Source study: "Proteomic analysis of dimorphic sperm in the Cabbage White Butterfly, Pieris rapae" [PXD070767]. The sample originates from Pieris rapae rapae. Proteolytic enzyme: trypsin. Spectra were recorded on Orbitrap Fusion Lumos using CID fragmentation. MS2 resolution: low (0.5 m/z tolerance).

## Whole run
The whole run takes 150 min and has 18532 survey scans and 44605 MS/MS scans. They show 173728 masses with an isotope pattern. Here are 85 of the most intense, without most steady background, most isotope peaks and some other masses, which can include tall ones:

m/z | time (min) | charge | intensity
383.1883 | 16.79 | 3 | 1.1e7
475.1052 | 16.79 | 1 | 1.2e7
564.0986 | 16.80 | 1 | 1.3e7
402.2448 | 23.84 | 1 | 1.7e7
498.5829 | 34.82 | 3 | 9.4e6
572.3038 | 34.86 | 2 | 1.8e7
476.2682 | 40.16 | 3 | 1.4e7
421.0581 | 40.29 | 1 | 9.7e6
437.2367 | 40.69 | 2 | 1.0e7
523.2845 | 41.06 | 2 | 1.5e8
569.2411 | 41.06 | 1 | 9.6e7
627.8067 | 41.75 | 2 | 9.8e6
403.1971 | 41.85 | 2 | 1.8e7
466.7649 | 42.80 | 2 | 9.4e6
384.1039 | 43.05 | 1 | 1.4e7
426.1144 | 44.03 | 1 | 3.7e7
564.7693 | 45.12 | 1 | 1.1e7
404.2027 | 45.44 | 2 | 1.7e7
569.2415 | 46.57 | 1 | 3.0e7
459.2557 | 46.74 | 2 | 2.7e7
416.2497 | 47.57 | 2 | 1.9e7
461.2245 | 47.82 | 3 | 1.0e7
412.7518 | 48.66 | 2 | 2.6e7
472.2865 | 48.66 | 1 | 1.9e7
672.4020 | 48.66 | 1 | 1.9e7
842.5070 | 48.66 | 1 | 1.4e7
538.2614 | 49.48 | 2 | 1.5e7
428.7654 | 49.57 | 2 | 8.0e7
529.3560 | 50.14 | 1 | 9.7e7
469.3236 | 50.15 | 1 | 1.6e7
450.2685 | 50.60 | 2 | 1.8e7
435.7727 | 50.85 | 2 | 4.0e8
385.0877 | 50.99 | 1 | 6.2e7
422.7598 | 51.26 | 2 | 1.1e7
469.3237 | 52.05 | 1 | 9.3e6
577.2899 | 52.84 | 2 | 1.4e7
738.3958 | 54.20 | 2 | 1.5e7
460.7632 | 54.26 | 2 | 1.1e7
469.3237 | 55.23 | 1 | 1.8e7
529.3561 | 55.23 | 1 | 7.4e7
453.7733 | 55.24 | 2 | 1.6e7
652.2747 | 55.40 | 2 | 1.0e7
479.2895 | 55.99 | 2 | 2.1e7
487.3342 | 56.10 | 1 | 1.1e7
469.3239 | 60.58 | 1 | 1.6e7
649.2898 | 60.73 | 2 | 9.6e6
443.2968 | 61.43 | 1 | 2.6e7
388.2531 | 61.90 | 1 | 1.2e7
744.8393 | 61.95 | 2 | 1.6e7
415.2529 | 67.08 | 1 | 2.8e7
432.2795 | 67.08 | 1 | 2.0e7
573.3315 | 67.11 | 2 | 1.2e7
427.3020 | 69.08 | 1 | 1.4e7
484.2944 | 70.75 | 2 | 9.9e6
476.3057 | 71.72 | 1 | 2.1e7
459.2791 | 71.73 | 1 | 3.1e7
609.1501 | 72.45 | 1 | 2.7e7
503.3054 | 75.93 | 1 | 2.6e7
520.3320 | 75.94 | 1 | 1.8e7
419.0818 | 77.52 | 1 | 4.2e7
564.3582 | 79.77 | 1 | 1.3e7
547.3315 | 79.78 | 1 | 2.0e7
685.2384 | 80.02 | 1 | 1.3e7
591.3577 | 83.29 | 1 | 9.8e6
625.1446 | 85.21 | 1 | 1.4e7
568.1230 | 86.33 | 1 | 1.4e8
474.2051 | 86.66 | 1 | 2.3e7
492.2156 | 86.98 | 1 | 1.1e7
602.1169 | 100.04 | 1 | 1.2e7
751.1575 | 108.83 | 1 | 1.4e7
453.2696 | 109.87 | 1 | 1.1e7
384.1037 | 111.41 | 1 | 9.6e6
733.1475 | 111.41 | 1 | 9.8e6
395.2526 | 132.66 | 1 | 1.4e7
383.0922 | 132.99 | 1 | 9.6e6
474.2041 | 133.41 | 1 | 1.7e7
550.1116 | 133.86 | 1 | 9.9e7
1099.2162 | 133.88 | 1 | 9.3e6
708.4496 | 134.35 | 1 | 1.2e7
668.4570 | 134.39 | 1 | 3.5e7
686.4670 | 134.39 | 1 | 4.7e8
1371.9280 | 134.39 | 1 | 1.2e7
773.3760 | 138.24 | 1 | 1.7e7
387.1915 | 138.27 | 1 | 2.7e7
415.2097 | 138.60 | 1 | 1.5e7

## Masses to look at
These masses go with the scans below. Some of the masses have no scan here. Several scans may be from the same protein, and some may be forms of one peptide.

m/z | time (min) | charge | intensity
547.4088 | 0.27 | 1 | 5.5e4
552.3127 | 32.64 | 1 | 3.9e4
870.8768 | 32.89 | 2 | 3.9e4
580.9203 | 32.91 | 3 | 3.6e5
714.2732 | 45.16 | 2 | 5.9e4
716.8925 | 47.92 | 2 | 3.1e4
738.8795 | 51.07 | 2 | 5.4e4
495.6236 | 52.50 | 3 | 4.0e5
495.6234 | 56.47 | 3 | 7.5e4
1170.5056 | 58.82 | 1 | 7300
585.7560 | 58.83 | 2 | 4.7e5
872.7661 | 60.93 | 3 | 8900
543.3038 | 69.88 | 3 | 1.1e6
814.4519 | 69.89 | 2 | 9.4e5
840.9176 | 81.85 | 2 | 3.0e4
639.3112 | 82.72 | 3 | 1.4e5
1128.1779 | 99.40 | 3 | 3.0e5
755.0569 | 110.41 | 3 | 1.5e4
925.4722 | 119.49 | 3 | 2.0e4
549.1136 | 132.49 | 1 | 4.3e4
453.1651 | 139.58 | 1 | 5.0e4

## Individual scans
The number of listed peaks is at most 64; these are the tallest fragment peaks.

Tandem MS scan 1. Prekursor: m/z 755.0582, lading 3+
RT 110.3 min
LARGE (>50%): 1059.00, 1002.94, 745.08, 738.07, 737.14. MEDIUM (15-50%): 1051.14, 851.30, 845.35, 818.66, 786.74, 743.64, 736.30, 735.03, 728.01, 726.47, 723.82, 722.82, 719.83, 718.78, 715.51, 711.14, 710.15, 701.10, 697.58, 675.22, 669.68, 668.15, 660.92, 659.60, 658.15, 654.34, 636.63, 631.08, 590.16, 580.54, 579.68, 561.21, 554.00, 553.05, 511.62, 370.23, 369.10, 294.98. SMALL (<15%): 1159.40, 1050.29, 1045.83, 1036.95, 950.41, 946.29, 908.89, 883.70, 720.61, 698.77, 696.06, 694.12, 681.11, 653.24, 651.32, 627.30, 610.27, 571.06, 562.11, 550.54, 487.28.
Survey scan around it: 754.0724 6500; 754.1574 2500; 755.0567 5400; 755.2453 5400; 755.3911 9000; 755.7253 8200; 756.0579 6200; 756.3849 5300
Hits:
1. ATLSDMAIAAGGVLFGDDANLIK (0.90)
From: Heat shock protein 60 (PIBRA_LOCUS6913, A0A9P0TGU8, Pieris brassicae)
Fragment annotation:
487.28: y4
845.35: y8
636.63: b14²⁺
710.15: b15²⁺
1002.94: b21²⁺
1059.00: b22²⁺
946.29: y19²⁺ or b20²⁺

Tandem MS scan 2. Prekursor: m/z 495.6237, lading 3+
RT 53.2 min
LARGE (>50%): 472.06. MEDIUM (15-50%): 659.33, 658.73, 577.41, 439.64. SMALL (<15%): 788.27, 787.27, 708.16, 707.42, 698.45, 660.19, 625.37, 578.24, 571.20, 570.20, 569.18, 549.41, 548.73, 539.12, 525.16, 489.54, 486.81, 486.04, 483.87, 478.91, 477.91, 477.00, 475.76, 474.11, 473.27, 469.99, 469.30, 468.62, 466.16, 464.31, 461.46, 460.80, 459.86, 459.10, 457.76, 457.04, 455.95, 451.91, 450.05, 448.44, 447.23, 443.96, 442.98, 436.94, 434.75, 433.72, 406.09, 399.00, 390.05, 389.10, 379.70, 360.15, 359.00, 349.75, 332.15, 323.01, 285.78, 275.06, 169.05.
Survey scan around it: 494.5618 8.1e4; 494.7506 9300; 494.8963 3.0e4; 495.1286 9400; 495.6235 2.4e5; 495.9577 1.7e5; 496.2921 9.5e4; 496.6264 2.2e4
Hits:
1. APYGSVIVKPGQIR (0.65)
2. APYGSVLVKPGQIR (0.30)
From: Proline-rich seminal protein 2 (PRSP2, A0A1B2RWF0, Pieris rapae)
Fragment annotation, taking the likeliest candidate:
570.20: y5
285.78: y5²⁺
455.95: y8²⁺
548.73: y10²⁺
577.41: y11²⁺
659.33: y12²⁺
439.64: y12³⁺
707.42: y13²⁺
472.06: y13³⁺
169.05: b2
787.27: b8
571.20: y5 13C

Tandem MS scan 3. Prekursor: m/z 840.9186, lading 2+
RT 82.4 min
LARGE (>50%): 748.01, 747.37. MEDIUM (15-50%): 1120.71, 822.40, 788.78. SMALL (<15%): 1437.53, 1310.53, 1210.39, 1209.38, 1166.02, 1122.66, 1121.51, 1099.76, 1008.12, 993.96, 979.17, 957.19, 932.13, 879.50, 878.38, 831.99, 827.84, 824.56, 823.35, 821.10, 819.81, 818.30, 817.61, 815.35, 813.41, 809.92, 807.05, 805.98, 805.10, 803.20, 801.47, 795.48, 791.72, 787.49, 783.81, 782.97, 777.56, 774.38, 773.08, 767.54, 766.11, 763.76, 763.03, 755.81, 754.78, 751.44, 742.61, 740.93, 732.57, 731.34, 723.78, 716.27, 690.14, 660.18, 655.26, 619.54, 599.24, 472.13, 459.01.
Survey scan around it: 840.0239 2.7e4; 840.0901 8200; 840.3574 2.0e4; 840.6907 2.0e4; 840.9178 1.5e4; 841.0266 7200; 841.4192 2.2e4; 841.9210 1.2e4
Hits:
1. (pyro)-QFISC(cam)AIYKDVEPK (0.90)
From: a variant or close relative of Peptidase S1 domain-containing protein (PIBRA_LOCUS12788, A0A9P0TY50, Pieris brassicae)
Fragment annotation:
472.13: y4
878.38: y7
459.01: b4
690.14: b6
803.20: b7
1209.38: b10
1437.53: b12
1210.39: b10 13C

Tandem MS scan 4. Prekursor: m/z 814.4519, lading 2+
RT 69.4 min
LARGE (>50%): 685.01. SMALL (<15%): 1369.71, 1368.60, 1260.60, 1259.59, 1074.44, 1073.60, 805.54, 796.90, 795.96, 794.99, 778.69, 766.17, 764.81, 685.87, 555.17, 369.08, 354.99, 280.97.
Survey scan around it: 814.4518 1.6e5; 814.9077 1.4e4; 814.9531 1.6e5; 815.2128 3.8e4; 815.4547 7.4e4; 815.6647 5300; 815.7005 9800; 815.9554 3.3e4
Hits:
1. VC(cam)PPTPPALVVQPPR (0.90)
From: Proline-rich seminal protein 2 (PRSP2, A0A1B2RWF0, Pieris rapae)
Fragment annotation:
369.08: y3
1073.60: y10
685.01: y13²⁺
555.17: b5
1259.59: b12
1074.44: y10 13C
1260.60: b12 13C

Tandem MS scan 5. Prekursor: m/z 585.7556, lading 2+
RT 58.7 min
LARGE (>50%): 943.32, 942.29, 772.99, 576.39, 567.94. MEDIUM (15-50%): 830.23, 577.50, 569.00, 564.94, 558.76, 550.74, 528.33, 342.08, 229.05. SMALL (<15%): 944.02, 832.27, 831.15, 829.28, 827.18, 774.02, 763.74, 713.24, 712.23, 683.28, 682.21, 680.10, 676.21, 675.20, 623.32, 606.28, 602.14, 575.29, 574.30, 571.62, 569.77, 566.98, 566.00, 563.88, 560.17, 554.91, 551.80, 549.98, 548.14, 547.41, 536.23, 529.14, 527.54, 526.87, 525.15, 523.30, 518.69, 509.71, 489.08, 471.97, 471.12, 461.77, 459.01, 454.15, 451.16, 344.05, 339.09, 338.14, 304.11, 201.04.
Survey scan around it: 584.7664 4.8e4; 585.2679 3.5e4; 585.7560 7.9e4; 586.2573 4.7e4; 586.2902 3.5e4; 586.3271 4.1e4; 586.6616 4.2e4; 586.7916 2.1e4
Hits:
1. VEDDFNFER (0.99)
From: Peptidase S1 domain-containing protein (PIBRA_LOCUS12788, A0A9P0TY50, Pieris brassicae)
Fragment annotation:
304.11: y2
451.16: y3
712.23: y5
827.18: y6
942.29: y7
471.97: y7²⁺
536.23: y8²⁺
229.05: b2
344.05: b3
459.01: b4
606.28: b5
548.14: y4-NH3
201.04: a2
576.39: precursor-H2O²⁺

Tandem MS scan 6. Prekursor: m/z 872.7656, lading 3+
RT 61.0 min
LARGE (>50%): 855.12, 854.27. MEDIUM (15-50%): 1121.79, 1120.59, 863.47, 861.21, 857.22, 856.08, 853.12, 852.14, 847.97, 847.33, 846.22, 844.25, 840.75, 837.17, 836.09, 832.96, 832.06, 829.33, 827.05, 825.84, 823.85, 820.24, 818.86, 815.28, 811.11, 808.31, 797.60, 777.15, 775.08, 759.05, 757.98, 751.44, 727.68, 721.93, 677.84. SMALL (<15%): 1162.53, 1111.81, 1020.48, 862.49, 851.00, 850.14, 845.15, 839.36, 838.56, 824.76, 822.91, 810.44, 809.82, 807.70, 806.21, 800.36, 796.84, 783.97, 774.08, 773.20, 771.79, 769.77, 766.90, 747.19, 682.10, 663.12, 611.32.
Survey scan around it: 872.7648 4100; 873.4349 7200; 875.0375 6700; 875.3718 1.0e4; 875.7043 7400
Hits:
1. (cam)-LVQNVANNTNEEAGDGTTTATVLAR (0.40)
From: Heat shock protein 60 (PIBRA_LOCUS6913, A0A9P0TGU8, Pieris brassicae), if the peptide is right
Fragment annotation:
1162.53: y12
682.10: y14²⁺
854.27: y17²⁺
611.32: b5
1120.59: b22-H2O²⁺

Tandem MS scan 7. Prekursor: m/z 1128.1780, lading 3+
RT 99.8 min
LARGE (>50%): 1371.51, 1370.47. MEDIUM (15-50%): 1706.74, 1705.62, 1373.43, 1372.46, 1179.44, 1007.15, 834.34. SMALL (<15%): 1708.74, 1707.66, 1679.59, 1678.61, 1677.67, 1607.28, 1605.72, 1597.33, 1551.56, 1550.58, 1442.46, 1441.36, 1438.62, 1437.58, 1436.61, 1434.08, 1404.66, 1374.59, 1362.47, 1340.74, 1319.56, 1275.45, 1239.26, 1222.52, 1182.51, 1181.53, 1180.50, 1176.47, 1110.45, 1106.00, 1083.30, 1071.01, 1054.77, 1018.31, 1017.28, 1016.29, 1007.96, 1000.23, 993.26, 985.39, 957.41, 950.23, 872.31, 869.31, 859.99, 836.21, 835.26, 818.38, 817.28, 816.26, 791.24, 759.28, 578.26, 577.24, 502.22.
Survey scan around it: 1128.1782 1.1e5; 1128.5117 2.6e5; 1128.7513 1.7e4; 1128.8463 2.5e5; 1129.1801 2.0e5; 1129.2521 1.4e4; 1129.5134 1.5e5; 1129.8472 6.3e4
Hits:
1. VSLYNPC(cam)PPPPPPC(cam)EPPLPPC(cam)PC(cam)PC(cam)PC(cam)LL (0.90)
From: Proline-rich seminal protein 2 (PRSP2, A0A1B2RWF0, Pieris rapae)
Fragment annotation:
502.22: y4
759.28: y6
1016.29: y8
1176.47: y9
1370.47: y11
1677.67: y14
577.24: b5
834.34: b7
1222.52: b11
1319.56: b12
1705.62: b15
1007.15: b18²⁺
816.26: b7-H2O
817.28: b7-NH3
835.26: b7 13C
1017.28: y8 13C
1371.51: y11 13C
1678.61: y14 13C
1706.74: b15 13C

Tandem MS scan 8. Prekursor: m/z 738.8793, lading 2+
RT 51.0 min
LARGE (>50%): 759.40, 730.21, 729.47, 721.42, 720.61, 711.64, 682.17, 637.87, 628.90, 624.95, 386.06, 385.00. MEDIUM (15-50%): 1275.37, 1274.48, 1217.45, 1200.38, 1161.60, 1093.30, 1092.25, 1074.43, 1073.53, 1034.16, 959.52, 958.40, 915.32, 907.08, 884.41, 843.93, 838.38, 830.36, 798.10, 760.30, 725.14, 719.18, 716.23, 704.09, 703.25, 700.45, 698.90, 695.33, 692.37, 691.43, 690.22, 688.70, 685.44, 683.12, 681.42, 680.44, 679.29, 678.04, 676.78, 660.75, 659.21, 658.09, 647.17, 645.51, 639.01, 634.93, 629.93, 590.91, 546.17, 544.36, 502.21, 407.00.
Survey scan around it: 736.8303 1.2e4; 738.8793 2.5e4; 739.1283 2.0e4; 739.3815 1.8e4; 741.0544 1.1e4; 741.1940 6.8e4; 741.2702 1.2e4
Hits:
1. TTNSDQATGVEIIK (0.99)
From: Heat shock protein 60 (PIBRA_LOCUS6913, A0A9P0TGU8, Pieris brassicae)
Fragment annotation:
502.21: y4
759.40: y7
830.36: y8
958.40: y9
1073.53: y10
1274.48: y12
637.87: y12²⁺
647.17: b6
1217.45: b12
1200.38: b12-NH3
690.22: a7
729.47: precursor-H2O²⁺
760.30: y7 13C
959.52: y9 13C
1275.37: y12 13C

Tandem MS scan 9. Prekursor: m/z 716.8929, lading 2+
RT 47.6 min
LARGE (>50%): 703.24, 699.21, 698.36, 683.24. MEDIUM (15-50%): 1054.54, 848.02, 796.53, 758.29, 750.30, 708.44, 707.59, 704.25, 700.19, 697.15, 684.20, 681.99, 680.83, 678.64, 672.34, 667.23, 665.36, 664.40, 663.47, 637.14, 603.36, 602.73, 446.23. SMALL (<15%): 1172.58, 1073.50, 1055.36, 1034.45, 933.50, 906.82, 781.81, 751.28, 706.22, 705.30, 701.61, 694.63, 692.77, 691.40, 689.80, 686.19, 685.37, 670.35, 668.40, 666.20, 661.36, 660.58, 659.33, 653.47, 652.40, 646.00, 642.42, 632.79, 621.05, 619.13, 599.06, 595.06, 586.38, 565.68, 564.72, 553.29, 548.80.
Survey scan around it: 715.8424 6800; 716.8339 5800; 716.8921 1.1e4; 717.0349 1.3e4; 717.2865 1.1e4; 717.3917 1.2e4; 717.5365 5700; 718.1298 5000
Hits:
1. IDVATHLPPEVNK (0.99)
From: a variant or close relative of Peptidase S1 domain-containing protein (PIBRA_LOCUS12788, A0A9P0TY50, Pieris brassicae)
Fragment annotation:
586.38: y5
683.24: y6
796.53: y7
933.50: y8
1034.45: y9
553.29: y10²⁺
602.73: y11²⁺
637.14: b6
750.30: b7
1073.50: b10
1172.58: b11
619.13: b6-H2O
684.20: y6 13C
751.28: b7 13C

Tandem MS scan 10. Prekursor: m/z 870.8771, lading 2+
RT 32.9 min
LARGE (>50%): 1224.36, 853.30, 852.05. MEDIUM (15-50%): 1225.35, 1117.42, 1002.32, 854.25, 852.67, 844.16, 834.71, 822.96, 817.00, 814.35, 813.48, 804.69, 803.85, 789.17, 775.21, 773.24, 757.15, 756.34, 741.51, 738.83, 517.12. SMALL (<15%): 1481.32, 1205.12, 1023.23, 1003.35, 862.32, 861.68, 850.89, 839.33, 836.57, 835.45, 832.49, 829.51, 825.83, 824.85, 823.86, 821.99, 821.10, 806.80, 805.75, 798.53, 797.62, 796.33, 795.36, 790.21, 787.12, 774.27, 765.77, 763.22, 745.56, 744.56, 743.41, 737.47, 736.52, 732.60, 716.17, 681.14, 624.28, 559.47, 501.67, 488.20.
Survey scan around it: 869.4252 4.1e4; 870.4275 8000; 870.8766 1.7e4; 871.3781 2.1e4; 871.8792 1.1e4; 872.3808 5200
Hits:
1. YSEEDDRQSNPC(cam)IK (0.99)
From: a variant or close relative of Peptidase S1 domain-containing protein (PIBRA_LOCUS12788, A0A9P0TY50, Pieris brassicae)
Fragment annotation:
517.12: y4
1002.32: y8
501.67: y8²⁺
1117.42: y9
681.14: y11²⁺
1023.23: b8
1224.36: b10
1481.32: b12
861.68: precursor-H2O²⁺
1003.35: y8 13C
1225.35: b10 13C

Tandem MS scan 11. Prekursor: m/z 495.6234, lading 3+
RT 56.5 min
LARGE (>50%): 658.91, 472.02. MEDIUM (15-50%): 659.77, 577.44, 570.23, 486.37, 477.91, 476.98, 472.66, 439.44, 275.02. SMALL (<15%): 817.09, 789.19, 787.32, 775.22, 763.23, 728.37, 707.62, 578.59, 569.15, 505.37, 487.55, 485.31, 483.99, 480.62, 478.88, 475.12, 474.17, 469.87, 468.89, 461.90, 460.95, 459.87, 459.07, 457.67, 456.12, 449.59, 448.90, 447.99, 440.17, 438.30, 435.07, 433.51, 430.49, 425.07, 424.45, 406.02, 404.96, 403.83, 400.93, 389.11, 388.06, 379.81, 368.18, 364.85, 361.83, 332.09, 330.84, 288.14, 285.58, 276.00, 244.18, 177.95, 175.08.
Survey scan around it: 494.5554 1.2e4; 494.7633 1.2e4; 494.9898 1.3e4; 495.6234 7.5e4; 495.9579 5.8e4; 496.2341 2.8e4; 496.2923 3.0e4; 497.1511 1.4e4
Hits:
1. APYGSVIVKPGQIR (0.65)
2. APYGSVLVKPGQIR (0.30)
From: Proline-rich seminal protein 2 (PRSP2, A0A1B2RWF0, Pieris rapae)
Fragment annotation, taking the likeliest candidate:
175.08: y1
288.14: y2
570.23: y5
505.37: y9²⁺
577.44: y11²⁺
658.91: y12²⁺
707.62: y13²⁺
472.02: y13³⁺
332.09: b3
787.32: b8

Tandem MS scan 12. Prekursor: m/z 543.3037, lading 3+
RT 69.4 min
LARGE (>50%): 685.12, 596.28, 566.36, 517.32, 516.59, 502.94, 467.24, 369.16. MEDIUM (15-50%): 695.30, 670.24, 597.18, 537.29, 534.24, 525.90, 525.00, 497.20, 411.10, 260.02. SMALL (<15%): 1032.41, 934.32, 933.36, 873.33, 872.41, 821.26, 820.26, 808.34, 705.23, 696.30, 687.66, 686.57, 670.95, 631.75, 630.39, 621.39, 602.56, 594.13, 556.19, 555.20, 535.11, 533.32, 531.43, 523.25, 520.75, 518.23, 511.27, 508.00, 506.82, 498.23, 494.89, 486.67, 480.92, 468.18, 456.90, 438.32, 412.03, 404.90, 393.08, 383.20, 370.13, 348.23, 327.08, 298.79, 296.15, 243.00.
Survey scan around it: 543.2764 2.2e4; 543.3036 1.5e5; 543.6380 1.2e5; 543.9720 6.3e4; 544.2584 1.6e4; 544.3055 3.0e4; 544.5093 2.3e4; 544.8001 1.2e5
The same neutral mass as scan 4, at another charge and at about the same time. The peaks in common include scan 4's b5, y3 and y13²⁺.
Hits:
1. VC(cam)PPTPPALVVQPPR (0.99)
From: Proline-rich seminal protein 2 (PRSP2, A0A1B2RWF0, Pieris rapae)
Fragment annotation:
369.16: y3
497.20: y4
596.28: y5
298.79: y5²⁺
695.30: y6
348.23: y6²⁺
808.34: y7
404.90: y7²⁺
685.12: y13²⁺
260.02: b2
555.20: b5
820.26: b8
411.10: b8²⁺
933.36: b9
467.24: b9²⁺
1032.41: b10
516.59: b10²⁺
566.36: b11²⁺
630.39: b12²⁺
508.00: b10-H2O²⁺
621.39: b12-H2O²⁺
370.13: y3 13C
498.23: y4 13C
556.19: b5 13C
597.18: y5 13C
696.30: y6 13C
821.26: b8 13C

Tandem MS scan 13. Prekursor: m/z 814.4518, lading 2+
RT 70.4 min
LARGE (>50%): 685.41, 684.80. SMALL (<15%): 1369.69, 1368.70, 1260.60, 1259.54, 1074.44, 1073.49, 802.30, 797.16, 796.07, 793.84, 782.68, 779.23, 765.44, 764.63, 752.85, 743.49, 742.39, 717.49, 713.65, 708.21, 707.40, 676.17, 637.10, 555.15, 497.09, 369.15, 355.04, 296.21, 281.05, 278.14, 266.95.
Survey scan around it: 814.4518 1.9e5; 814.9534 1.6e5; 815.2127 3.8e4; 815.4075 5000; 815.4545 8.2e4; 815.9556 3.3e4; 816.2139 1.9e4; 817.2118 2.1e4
Same precursor as scan 4. Recurring here: that scan's b5, b12, y3, y10 and y13²⁺.
Hits:
1. VC(cam)PPTPPALVVQPPR (0.90)
From: Proline-rich seminal protein 2 (PRSP2, A0A1B2RWF0, Pieris rapae)
Fragment annotation:
369.15: y3
1073.49: y10
1368.70: y13
684.80: y13²⁺
555.15: b5
1259.54: b12
802.30: b8-H2O
1074.44: y10 13C
1260.60: b12 13C

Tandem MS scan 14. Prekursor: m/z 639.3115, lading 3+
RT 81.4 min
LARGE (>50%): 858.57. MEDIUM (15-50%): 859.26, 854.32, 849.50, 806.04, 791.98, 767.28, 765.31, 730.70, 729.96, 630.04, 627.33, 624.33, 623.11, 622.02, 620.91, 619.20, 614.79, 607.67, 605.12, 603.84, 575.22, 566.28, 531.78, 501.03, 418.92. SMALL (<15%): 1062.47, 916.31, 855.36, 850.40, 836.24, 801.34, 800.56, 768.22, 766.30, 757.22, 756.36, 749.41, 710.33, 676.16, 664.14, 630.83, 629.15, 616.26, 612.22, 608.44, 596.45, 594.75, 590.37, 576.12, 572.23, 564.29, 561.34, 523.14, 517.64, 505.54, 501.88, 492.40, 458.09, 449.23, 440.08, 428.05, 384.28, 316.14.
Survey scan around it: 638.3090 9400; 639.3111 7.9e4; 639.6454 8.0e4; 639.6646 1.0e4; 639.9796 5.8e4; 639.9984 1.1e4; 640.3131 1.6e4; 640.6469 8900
Hits:
1. SLDAADDKVFAGSGFIM(ox)R (0.90)
From: a variant or close relative of Peptidase S1 domain-containing protein (PIBRA_LOCUS12788, A0A9P0TY50, Pieris brassicae)
Fragment annotation:
854.32: y8
614.79: y11²⁺
729.96: y13²⁺
858.57: y16²⁺
316.14: b3
1062.47: b10
531.78: b10²⁺
564.29: y4-H2O
458.09: b5 or b9²⁺
765.31: y14²⁺ or y7-H2O
855.36: y8 13C

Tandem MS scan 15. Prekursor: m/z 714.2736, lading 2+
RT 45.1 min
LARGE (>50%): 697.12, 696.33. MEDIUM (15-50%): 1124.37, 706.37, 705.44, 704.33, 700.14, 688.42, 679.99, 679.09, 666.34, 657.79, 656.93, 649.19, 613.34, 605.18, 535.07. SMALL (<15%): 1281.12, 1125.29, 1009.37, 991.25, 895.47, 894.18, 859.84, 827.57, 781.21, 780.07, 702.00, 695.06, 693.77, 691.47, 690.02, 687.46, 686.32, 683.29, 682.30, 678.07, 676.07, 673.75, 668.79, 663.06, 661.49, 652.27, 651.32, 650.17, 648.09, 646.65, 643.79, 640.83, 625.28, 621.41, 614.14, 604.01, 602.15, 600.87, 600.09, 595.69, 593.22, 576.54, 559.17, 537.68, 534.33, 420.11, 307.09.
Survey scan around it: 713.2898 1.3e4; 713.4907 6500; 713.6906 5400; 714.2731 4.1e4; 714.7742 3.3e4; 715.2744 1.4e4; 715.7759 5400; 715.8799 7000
Hits:
1. DSTDDNMNDLC(cam)K (0.99)
From: Peptidase S1 domain-containing protein (PIBRA_LOCUS12788, A0A9P0TY50, Pieris brassicae)
Fragment annotation:
307.09: y2
420.11: y3
535.07: y4
649.19: y5
780.07: y6
894.18: y7
1009.37: y8
1124.37: y9
613.34: y10²⁺
648.09: b6
705.44: precursor-H2O²⁺
650.17: y5 13C
1125.29: y9 13C

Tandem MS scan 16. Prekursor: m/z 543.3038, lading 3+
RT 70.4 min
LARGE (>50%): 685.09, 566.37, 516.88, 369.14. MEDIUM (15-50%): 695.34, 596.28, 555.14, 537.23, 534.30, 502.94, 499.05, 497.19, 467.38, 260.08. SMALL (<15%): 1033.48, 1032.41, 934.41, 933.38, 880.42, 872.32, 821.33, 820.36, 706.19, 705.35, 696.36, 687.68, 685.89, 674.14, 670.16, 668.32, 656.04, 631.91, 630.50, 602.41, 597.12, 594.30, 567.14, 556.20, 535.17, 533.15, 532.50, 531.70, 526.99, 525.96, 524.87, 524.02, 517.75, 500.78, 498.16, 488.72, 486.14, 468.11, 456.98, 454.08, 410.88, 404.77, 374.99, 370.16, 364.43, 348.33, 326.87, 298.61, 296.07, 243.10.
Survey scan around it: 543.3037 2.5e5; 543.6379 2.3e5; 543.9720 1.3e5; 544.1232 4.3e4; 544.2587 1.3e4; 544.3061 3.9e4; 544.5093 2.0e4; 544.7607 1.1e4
The same precursor as scan 12. Shared peaks include that scan's b12²⁺, y3, y4, y5, y5²⁺, y6, y7²⁺ and y13²⁺.
Hits:
1. VC(cam)PPTPPALVVQPPR (0.99)
From: Proline-rich seminal protein 2 (PRSP2, A0A1B2RWF0, Pieris rapae)
Fragment annotation:
369.14: y3
497.19: y4
596.28: y5
298.61: y5²⁺
695.34: y6
404.77: y7²⁺
488.72: y9²⁺
685.09: y13²⁺
260.08: b2
454.08: b4
555.14: b5
820.36: b8
410.88: b8²⁺
933.38: b9
467.38: b9²⁺
1032.41: b10
516.88: b10²⁺
566.37: b11²⁺
630.50: b12²⁺
370.16: y3 13C
498.16: y4 13C
556.20: b5 13C
597.12: y5 13C
696.36: y6 13C
934.41: b9 13C
1033.48: b10 13C

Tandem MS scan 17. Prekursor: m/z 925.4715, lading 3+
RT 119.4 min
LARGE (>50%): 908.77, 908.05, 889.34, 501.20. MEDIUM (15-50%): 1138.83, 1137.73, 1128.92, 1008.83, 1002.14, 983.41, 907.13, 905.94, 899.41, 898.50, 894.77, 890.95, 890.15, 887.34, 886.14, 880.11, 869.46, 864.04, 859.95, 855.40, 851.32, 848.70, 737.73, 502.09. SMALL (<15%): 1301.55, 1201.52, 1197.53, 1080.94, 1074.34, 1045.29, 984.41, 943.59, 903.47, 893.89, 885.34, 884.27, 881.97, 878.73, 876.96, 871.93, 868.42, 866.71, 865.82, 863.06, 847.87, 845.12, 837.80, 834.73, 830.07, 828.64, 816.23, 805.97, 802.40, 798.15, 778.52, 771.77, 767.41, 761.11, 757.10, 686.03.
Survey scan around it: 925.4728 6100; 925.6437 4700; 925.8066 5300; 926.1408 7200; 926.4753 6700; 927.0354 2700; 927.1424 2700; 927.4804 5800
Hits:
1. TALTDASGVASLLTTAEAVIC(cam)DIPQEK (0.90)
From: Heat shock protein 60 (PIBRA_LOCUS6913, A0A9P0TGU8, Pieris brassicae)
Fragment annotation:
501.20: y4
889.34: y7
816.23: b9
887.34: b10
837.80: b18²⁺
943.59: b20²⁺
1080.94: b22²⁺
1137.73: b23²⁺

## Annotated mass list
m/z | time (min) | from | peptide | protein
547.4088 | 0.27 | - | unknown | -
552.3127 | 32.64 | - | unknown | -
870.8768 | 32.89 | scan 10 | YSEEDDRQSNPC(cam)IK | a variant or close relative of Peptidase S1 domain-containing protein (A0A9P0TY50)
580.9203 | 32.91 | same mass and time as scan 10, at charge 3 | YSEEDDRQSNPC(cam)IK | a variant or close relative of Peptidase S1 domain-containing protein (A0A9P0TY50)
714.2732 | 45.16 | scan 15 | DSTDDNMNDLC(cam)K | Peptidase S1 domain-containing protein (A0A9P0TY50)
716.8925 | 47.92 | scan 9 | IDVATHLPPEVNK | a variant or close relative of Peptidase S1 domain-containing protein (A0A9P0TY50)
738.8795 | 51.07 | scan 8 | TTNSDQATGVEIIK | Heat shock protein 60 (A0A9P0TGU8)
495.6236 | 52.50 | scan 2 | APYGSVIVKPGQIR (I or L uncertain) | PRSP2
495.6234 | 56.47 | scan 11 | APYGSVIVKPGQIR (I or L uncertain) | PRSP2
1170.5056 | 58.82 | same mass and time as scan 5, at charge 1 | VEDDFNFER | Peptidase S1 domain-containing protein (A0A9P0TY50)
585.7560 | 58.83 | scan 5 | VEDDFNFER | Peptidase S1 domain-containing protein (A0A9P0TY50)
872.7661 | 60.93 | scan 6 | (cam)-LVQNVANNTNEEAGDGTTTATVLAR (only a guess) | Heat shock protein 60 (A0A9P0TGU8), if the peptide is right
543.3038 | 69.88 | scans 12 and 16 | VC(cam)PPTPPALVVQPPR | PRSP2
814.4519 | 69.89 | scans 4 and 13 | VC(cam)PPTPPALVVQPPR | PRSP2
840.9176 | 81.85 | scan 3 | (pyro)-QFISC(cam)AIYKDVEPK | a variant or close relative of Peptidase S1 domain-containing protein (A0A9P0TY50)
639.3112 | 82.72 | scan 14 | SLDAADDKVFAGSGFIM(ox)R | a variant or close relative of Peptidase S1 domain-containing protein (A0A9P0TY50)
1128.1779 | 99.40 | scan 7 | VSLYNPC(cam)PPPPPPC(cam)EPPLPPC(cam)PC(cam)PC(cam)PC(cam)LL | PRSP2
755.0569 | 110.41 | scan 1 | ATLSDMAIAAGGVLFGDDANLIK | Heat shock protein 60 (A0A9P0TGU8)
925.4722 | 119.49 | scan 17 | TALTDASGVASLLTTAEAVIC(cam)DIPQEK | Heat shock protein 60 (A0A9P0TGU8)
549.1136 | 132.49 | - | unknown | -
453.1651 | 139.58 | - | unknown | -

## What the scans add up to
- Scans 1, 8 and 17: 3 peptides of Heat shock protein 60 (PIBRA_LOCUS6913, A0A9P0TGU8, Pieris brassicae). These scans cover residues 309-331, 454-467 and 525-551 of its 572 residues. Scan 6 may belong here too.
- Scans 2, 4, 7, 11, 12, 13 and 16: 3 peptides of Proline-rich seminal protein 2 (PRSP2, A0A1B2RWF0, Pieris rapae). These scans cover residues 103-116, 205-219 and 246-274 of its 274 residues.
- Scans 3, 5, 9, 10, 14 and 15: 6 peptides of Peptidase S1 domain-containing protein (PIBRA_LOCUS12788, A0A9P0TY50, Pieris brassicae) or of its close relatives.